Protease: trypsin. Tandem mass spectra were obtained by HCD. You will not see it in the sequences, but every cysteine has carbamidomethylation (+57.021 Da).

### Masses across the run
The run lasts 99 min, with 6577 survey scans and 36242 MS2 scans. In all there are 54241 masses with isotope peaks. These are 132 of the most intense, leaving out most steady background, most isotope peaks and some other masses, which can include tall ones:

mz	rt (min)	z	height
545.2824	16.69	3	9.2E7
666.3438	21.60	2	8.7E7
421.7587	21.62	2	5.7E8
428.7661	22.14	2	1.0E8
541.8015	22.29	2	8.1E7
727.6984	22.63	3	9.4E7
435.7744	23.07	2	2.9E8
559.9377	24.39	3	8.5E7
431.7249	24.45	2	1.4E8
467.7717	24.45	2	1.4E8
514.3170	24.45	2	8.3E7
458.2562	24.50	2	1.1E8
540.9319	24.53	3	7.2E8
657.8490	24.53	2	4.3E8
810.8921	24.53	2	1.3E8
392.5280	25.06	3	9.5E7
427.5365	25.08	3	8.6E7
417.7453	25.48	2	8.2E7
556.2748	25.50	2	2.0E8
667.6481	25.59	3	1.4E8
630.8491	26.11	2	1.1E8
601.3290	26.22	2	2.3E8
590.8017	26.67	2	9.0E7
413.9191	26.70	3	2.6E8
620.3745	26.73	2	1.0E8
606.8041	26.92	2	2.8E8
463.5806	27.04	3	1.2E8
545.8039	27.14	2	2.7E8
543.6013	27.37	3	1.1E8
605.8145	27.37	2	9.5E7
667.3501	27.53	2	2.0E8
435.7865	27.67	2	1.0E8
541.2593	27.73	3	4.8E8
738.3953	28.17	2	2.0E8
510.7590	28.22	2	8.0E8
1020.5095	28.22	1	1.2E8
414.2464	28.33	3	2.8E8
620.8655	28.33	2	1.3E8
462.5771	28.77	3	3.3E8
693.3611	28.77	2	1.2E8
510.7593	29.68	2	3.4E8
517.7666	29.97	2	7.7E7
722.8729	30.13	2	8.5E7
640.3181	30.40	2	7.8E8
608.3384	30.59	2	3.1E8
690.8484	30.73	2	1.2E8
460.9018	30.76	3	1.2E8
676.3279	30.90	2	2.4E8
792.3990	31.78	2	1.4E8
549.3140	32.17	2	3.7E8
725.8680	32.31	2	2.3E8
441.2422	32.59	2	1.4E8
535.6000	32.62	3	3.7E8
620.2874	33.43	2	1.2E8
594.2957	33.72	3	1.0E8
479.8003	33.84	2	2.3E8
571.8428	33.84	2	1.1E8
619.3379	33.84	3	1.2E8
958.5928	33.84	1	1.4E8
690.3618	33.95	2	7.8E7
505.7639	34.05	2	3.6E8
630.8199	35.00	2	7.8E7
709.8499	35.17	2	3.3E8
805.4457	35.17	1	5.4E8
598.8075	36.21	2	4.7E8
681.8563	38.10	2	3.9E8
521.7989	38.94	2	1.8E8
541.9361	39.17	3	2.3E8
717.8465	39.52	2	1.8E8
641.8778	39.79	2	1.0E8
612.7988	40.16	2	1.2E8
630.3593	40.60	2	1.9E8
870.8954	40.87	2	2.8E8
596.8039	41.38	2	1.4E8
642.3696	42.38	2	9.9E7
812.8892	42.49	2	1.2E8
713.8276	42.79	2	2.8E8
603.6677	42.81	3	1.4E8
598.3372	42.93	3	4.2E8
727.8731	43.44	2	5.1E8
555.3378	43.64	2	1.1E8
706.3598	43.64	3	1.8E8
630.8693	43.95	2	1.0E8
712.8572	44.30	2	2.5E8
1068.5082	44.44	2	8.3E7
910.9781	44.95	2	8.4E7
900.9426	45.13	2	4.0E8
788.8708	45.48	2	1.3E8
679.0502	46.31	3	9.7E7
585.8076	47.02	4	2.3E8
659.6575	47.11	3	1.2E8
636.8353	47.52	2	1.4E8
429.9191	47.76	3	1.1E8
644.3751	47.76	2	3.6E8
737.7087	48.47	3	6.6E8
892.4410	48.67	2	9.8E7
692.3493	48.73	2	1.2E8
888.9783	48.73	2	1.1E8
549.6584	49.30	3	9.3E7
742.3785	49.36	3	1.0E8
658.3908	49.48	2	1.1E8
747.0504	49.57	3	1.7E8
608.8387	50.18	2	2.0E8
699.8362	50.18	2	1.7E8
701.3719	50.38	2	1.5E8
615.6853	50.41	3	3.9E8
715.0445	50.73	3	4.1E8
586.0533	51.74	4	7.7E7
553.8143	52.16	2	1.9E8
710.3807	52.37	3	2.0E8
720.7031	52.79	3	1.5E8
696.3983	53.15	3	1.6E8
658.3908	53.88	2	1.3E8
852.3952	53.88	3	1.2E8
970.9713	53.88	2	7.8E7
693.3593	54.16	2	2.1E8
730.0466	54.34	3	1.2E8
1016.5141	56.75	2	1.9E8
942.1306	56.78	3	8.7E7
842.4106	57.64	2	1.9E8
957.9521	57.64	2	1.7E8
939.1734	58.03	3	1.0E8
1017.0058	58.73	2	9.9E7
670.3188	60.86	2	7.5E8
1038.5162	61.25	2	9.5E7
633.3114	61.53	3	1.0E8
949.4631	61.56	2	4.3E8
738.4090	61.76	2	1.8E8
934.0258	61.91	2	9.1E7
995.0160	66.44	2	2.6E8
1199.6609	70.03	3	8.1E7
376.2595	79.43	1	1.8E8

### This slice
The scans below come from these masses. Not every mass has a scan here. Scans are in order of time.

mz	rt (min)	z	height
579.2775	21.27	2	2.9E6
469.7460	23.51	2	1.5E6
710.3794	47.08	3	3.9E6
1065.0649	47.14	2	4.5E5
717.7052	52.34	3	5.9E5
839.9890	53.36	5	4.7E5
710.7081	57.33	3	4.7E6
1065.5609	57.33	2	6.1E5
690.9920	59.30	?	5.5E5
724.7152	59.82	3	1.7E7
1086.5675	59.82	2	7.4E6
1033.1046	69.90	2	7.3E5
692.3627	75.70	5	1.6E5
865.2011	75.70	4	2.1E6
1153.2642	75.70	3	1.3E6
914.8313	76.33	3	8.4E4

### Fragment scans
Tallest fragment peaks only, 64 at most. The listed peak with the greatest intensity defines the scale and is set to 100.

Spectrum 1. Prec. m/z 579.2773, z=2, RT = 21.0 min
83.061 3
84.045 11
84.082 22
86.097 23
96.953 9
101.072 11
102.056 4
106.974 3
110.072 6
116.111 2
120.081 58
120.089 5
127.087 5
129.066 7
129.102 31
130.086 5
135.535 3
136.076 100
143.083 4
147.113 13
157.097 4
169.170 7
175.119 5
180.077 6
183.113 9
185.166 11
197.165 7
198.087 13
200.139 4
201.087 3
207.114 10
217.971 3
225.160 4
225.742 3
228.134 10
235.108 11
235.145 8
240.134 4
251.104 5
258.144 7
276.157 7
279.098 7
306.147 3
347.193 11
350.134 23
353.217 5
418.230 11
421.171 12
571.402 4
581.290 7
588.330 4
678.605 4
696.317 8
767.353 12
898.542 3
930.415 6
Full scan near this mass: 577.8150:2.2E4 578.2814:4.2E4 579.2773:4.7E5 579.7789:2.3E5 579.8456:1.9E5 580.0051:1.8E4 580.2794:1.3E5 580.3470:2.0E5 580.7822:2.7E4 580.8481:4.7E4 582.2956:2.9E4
Candidates, best first:
1. AGVYADYAAEK (near certain)
Assignments: {"E-18 immonium": 84.045, "K-17 immonium": 84.082, "a2": 101.072, "E immonium": 102.056, "b2": 129.066, "y1-18": 129.102, "y1-17": 130.086, "Y immonium": 136.076, "y1": 147.113, "a3": 200.139, "b3": 228.134, "y2-18": 258.144, "y2": 276.157, "YAA internal": 306.147, "y3": 347.193, "YAD internal": 350.134, "y4": 418.230, "ADYA internal": 421.171, "y5": 581.290, "y6": 696.317, "y7": 767.353, "y8": 930.415}

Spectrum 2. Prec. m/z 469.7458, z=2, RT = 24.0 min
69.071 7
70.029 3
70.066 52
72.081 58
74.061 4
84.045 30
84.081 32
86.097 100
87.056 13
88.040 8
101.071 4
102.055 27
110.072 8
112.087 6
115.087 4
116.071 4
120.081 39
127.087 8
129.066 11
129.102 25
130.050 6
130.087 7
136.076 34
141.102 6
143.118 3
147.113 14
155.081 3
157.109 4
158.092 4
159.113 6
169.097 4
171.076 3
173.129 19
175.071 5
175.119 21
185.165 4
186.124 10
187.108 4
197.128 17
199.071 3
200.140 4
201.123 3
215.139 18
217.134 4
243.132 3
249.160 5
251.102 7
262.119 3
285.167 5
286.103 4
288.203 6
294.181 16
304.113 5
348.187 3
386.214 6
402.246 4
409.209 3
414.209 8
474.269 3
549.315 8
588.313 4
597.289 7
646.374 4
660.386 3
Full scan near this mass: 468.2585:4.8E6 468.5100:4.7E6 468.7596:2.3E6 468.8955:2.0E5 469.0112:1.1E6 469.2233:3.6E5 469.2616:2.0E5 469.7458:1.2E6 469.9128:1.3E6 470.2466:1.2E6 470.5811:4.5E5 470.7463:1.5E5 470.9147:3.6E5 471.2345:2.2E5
Candidates, best first:
1. EIVSTDFK (very likely)
Assignments: {"V immonium": 72.081, "T immonium": 74.061, "E-18 immonium": 84.045, "K-17 immonium": 84.081, "L/I immonium": 86.097, "D immonium": 88.040, "a1": 102.055, "F immonium": 120.081, "y1-18": 129.102, "y1-17": 130.087, "y1": 147.113, "a2": 215.139, "b2": 243.132, "STD-18 internal": 286.103, "y2": 294.181, "STD internal": 304.113, "y3": 409.209, "y5": 597.289}

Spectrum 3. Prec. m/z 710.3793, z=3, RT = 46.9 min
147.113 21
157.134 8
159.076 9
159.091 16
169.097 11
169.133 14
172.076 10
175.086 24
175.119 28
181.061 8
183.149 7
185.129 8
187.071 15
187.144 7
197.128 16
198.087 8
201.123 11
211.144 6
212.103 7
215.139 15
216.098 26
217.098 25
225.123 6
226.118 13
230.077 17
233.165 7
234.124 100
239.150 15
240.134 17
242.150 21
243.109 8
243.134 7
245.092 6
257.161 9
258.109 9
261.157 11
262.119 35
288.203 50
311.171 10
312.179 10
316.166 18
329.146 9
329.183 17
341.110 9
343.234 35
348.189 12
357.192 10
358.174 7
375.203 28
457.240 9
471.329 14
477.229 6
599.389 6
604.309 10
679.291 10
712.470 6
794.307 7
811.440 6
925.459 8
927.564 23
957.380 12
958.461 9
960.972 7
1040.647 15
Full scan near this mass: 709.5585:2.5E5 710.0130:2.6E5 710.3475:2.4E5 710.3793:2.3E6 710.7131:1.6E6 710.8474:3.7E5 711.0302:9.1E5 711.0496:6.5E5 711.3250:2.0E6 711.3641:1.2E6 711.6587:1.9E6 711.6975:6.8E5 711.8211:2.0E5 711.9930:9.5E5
Candidates, best first:
1. NFLAGEEDNVISQIQKPVK (near certain)
Assignments: {"y1": 147.113, "a2": 234.124, "LAG internal": 242.150, "b2-17": 245.092, "AGE internal": 258.109, "b2": 262.119, "DNV internal": 329.146, "y3": 343.234, "b3-18": 357.192, "b3-17": 358.174, "b3": 375.203, "y4": 471.329, "y5": 599.389, "y6": 712.470, "y8": 927.564, "y9": 1040.647}
Another precursor seems to contribute: LTNQFLQCAVYDSDESNK, charge 3, m/z 711.33; its peaks: b2 215.139, y2 261.157, b3 329.183, y3 348.189, b4 457.240, y4 477.229, b5 604.309, y6 679.291, y8 957.380

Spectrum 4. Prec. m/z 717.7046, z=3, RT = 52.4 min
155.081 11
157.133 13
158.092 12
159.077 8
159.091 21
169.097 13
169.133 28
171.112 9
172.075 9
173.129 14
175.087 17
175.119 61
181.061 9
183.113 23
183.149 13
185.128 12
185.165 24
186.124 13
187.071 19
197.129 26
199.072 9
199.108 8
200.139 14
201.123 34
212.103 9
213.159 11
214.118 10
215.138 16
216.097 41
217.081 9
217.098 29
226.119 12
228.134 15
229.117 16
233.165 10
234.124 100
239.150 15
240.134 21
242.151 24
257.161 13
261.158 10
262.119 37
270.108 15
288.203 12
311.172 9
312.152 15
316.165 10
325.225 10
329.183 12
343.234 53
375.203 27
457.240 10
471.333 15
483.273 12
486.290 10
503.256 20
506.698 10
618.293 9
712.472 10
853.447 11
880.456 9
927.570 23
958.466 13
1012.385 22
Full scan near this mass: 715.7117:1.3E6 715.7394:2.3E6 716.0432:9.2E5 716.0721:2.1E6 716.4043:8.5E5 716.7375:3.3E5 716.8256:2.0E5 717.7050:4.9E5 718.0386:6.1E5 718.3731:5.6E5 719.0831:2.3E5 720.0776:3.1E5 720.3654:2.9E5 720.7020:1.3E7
Against scan 3, this peptide measures about 21.98 Da heavier. The peaks in common include scan 3's b2, b3, y3, y4, y6 and y8.
Candidates, best first:
1. NFLAGEEDNVISQIQKPVK + a sodium ion in place of a proton (+21.982 Da) (site open) (very likely)
Assignments: {"a2": 234.124, "LAG internal": 242.151, "b2": 262.119, "ISQ-18 internal": 311.172, "y3-18": 325.225, "ISQ internal": 329.183, "y3": 343.234, "b3": 375.203, "SQIQ internal": 457.240, "y4": 471.333, "b5": 503.256, "y6": 712.472, "y15^2": 853.447, "y16-17^2": 880.456, "y8": 927.570, "b9": 1012.385}

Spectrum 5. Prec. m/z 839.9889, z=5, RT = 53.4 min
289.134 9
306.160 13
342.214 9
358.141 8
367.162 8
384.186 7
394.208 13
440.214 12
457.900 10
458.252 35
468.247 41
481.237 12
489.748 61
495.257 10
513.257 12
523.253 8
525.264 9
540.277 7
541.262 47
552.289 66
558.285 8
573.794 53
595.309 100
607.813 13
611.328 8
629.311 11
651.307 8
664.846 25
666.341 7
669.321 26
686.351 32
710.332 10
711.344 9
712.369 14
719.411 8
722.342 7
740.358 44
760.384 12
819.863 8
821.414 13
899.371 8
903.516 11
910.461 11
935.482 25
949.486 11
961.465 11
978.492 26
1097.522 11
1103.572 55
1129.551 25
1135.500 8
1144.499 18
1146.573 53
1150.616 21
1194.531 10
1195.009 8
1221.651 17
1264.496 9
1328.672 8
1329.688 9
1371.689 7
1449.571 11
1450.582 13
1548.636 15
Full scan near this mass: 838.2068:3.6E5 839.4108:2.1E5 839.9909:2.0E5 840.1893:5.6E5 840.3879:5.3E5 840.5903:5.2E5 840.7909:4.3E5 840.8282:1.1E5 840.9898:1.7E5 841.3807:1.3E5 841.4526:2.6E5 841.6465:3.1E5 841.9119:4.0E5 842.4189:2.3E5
Candidates, best first: unidentified

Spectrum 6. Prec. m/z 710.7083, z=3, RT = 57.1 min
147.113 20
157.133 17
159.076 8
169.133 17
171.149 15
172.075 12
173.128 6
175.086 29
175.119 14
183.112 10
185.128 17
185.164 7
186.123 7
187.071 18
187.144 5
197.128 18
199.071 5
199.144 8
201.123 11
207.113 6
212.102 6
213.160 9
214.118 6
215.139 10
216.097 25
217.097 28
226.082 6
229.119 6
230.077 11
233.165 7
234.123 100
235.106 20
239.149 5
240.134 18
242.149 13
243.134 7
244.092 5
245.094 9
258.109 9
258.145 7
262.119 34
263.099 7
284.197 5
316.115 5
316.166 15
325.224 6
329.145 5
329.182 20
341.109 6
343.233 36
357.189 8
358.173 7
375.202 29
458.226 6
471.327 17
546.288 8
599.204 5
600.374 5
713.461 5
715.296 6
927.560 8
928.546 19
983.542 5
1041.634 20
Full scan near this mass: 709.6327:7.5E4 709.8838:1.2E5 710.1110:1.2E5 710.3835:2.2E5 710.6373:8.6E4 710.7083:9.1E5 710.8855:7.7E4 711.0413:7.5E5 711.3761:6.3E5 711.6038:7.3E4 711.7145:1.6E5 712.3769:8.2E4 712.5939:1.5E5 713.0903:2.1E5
Against scan 3, the neutral mass is about 0.99 Da heavier. Recurring here: scan 3's b2, b3, y1, y3 and y4. Moved by the same mass: scan 3's y5 to 600.374, y6 to 713.461, y8 to 928.546, y9 to 1041.634.
Candidates, best first:
1. NFLAGEEDNVISQIQ(deam)KPVK (near certain)
Assignments: {"y1": 147.113, "a2": 234.123, "LAG internal": 242.149, "b2-17": 245.094, "AGE internal": 258.109, "b2": 262.119, "GEE internal": 316.115, "y3-18": 325.224, "DNV internal": 329.145, "ISQ internal": 329.182, "y3": 343.233, "b3-18": 357.189, "b3-17": 358.173, "b3": 375.202, "SQIQ(deam) internal": 458.226, "y4": 471.327, "y5": 600.374, "y6": 713.461, "y8": 928.546, "y9": 1041.634}

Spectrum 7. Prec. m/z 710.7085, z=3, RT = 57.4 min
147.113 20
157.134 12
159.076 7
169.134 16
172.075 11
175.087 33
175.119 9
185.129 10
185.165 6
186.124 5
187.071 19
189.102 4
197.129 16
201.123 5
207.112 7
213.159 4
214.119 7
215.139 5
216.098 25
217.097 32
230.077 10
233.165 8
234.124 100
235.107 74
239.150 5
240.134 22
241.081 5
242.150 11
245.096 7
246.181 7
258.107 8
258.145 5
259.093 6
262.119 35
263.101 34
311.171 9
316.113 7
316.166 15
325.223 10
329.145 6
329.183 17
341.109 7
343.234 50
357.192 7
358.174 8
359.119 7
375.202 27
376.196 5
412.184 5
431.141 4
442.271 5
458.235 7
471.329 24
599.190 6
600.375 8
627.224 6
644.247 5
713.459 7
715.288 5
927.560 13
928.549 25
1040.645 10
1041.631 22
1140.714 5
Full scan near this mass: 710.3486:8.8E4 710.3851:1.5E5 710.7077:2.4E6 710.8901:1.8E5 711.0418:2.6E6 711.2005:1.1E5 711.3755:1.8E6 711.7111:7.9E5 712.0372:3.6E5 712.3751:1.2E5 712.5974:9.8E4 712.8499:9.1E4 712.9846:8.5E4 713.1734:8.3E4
The same precursor as scan 6 and at about the same time. The peaks in common include that scan's b3, y1, y3, y4, y5, y6, y8 and y9.
Candidates, best first:
1. NFLAGEEDNVISQIQ(deam)KPVK (near certain)
Assignments: {"y1": 147.113, "a2": 234.124, "LAG internal": 242.150, "y2": 246.181, "AGE internal": 258.107, "b2": 262.119, "ISQ-18 internal": 311.171, "GEE internal": 316.113, "y3-18": 325.223, "DNV internal": 329.145, "ISQ internal": 329.183, "EDN-18 internal": 341.109, "y3": 343.234, "b3-18": 357.192, "b3-17": 358.174, "EDN internal": 359.119, "b3": 375.202, "GEED internal": 431.141, "y4": 471.329, "y5": 600.375, "y6": 713.459, "y8": 928.549, "y9": 1041.631}

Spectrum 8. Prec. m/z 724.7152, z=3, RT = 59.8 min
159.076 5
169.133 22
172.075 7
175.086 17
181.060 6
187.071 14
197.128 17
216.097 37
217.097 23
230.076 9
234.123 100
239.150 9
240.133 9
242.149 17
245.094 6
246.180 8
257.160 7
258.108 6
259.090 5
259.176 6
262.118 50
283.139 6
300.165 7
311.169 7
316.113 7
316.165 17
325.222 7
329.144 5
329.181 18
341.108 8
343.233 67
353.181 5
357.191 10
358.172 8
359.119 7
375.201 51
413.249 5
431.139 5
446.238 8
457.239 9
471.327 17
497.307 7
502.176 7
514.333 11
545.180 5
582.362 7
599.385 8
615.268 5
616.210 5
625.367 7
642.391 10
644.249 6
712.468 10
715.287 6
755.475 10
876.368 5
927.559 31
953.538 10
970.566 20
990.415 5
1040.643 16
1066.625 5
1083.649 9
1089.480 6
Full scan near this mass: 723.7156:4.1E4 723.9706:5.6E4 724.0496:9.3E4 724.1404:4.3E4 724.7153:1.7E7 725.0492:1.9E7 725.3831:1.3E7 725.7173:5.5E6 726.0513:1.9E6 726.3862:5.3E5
Against scan 3, the neutral mass is about 43.01 Da heavier. Recurring here: that scan's b2, b3 and y3. Shifted by that mass: scan 3's y4 to 514.333, y5 to 642.391, y6 to 755.475, y8 to 970.566, y9 to 1083.649.
Candidates, best first:
1. NFLAGEEDNVISQIQK(carb)PVK (very likely)
Assignments: {"GE-28 internal": 159.076, "PV-28 internal": 169.133, "GE internal": 187.071, "PV internal": 197.128, "SQ internal": 216.097, "DN internal": 230.076, "a2": 234.123, "QI internal": 242.149, "b2-17": 245.094, "y2": 246.180, "AGE internal": 258.108, "EE internal": 259.090, "b2": 262.118, "QK(carb) internal": 300.165, "ISQ-18 internal": 311.169, "GEE internal": 316.113, "y3-18": 325.222, "DNV internal": 329.144, "ISQ internal": 329.181, "EDN-18 internal": 341.108, "y3": 343.233, "b3-18": 357.191, "b3-17": 358.172, "EDN internal": 359.119, "b3": 375.201, "IQK(carb) internal": 413.249, "GEED internal": 431.139, "b4": 446.238, "SQIQ internal": 457.239, "y4-17": 497.307, "y4": 514.333, "y5-17": 625.367, "y5": 642.391, "y6": 755.475, "b8": 876.368, "y8-17": 953.538, "y8": 970.566, "b9": 990.415, "y9-17": 1066.625, "y9": 1083.649, "b10": 1089.480}

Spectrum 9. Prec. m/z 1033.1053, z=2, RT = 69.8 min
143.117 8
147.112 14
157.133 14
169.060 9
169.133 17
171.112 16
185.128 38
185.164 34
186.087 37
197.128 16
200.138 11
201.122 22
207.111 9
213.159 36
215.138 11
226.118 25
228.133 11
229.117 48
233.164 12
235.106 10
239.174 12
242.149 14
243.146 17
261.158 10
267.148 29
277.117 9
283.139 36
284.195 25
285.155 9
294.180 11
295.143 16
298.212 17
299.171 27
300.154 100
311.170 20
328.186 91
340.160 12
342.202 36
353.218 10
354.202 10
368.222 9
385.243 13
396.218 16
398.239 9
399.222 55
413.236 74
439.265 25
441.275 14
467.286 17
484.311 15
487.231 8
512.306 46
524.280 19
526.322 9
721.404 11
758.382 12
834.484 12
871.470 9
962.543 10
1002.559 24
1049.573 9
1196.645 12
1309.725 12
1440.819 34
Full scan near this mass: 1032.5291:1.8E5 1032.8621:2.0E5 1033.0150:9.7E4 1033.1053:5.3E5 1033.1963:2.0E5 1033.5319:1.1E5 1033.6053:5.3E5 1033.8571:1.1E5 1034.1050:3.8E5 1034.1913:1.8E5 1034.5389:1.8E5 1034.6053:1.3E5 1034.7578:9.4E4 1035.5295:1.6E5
Candidates, best first:
1. VLDLAIPVNKPGQLQSFLL (likely)
Assignments: {"a2": 185.164, "b2": 213.159, "PGQ internal": 283.139, "LAI internal": 298.212, "GQL internal": 299.171, "DLA internal": 300.154, "PVN internal": 311.170, "b3": 328.186, "LDL internal": 342.202, "LDLA internal": 413.236, "PVNK internal": 439.265, "a5": 484.311, "b5": 512.306, "PGQLQ internal": 524.280, "y9": 1002.559, "y13": 1440.819}

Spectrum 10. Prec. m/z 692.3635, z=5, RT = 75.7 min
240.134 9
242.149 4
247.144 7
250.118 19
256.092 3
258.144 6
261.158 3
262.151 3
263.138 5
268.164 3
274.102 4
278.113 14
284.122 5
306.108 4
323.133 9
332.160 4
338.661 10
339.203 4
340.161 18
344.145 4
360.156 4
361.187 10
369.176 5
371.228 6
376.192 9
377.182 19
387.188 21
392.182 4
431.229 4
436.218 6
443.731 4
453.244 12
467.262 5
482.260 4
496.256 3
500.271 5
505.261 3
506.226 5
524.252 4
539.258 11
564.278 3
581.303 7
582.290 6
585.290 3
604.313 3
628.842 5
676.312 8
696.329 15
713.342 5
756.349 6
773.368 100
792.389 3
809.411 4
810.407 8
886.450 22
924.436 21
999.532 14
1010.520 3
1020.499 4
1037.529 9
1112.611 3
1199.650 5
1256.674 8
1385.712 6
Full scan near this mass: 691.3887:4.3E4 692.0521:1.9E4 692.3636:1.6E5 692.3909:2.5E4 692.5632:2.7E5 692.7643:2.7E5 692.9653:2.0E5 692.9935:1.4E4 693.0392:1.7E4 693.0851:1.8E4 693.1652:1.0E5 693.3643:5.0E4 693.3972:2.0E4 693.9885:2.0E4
Candidates, best first:
1. ENSQLQDLDIFVNSVEIKEGSLLLPHYNSR (very likely)
Assignments: {"KE-18 internal": 240.134, "QL internal": 242.149, "FV internal": 247.144, "YN-28 internal": 250.118, "EGS-18 internal": 256.092, "KE internal": 258.144, "IF internal": 261.158, "y2": 262.151, "EGS internal": 274.102, "YN internal": 278.113, "y5^2": 338.661, "DLD internal": 344.145, "FVN internal": 361.187, "EIK internal": 371.228, "y3": 376.192, "y6^2": 387.188, "y7^2": 443.731, "y8^2": 500.271, "y4": 539.258, "y11^2": 628.842, "y5": 676.312, "y6-17": 756.349, "y6": 773.368, "y7": 886.450, "y8": 999.532, "y9": 1112.611, "y10": 1199.650, "y11": 1256.674, "y12": 1385.712}

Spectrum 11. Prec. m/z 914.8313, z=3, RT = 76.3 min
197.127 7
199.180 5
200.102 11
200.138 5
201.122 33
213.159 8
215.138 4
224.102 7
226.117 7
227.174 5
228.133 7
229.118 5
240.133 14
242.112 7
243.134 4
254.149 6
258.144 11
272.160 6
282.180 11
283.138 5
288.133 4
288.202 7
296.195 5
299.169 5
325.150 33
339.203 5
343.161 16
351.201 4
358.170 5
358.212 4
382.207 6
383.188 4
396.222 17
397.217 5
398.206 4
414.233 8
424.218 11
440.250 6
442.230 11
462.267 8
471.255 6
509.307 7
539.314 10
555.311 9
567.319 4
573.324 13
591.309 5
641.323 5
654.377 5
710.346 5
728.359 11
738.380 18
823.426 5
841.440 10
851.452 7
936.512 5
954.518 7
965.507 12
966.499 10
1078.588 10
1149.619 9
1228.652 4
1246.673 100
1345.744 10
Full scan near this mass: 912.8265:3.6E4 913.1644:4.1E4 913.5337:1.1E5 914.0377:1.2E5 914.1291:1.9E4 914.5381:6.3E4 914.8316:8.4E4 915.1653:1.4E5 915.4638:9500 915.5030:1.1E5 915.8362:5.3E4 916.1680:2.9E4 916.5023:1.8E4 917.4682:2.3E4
Candidates, best first:
1. SLAQAGAEILVGTWVPALNIFESSLR (near certain)
Assignments: {"VP internal": 197.127, "IL-28 internal": 199.180, "AQ internal": 200.102, "LN-28 internal": 200.138, "b2": 201.122, "LV internal": 213.159, "EI-28 internal": 215.138, "IL internal": 227.174, "LN internal": 228.133, "VGT-18 internal": 240.133, "EI internal": 243.134, "b3-18": 254.149, "VGT internal": 258.144, "b3": 272.160, "PAL internal": 282.180, "TW internal": 288.133, "y2": 288.202, "ALN internal": 299.169, "y3-17": 358.212, "b4-18": 382.207, "b4-17": 383.188, "PALN internal": 396.222, "y4": 462.267, "b5": 471.255, "PALNI internal": 509.307, "y5": 591.309, "b8-18": 710.346, "b8": 728.359, "y6": 738.380, "b9-18": 823.426, "b9": 841.440, "y7": 851.452, "b10-18": 936.512, "b10": 954.518, "y8": 965.507, "y9": 1078.588, "y10": 1149.619, "y11-18": 1228.652, "y11": 1246.673, "y12": 1345.744}

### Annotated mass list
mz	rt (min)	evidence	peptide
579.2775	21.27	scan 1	AGVYADYAAEK
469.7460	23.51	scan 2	EIVSTDFK
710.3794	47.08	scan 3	NFLAGEEDNVISQIQKPVK
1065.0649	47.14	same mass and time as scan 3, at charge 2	NFLAGEEDNVISQIQKPVK
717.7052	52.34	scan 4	NFLAGEEDNVISQIQKPVK, carrying a sodium ion in place of a proton (+21.982 Da) at an undetermined site
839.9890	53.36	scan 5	unlabelled
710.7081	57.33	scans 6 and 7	NFLAGEEDNVISQIQ(deam)KPVK
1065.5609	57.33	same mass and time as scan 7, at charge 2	NFLAGEEDNVISQIQ(deam)KPVK
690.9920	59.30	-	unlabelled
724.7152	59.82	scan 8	NFLAGEEDNVISQIQK(carb)PVK
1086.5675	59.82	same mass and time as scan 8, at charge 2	NFLAGEEDNVISQIQK(carb)PVK
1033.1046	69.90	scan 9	VLDLAIPVNKPGQLQSFLL (uncertain)
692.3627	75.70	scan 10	ENSQLQDLDIFVNSVEIKEGSLLLPHYNSR
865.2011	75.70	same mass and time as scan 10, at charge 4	ENSQLQDLDIFVNSVEIKEGSLLLPHYNSR
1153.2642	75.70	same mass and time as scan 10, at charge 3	ENSQLQDLDIFVNSVEIKEGSLLLPHYNSR
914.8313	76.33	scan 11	SLAQAGAEILVGTWVPALNIFESSLR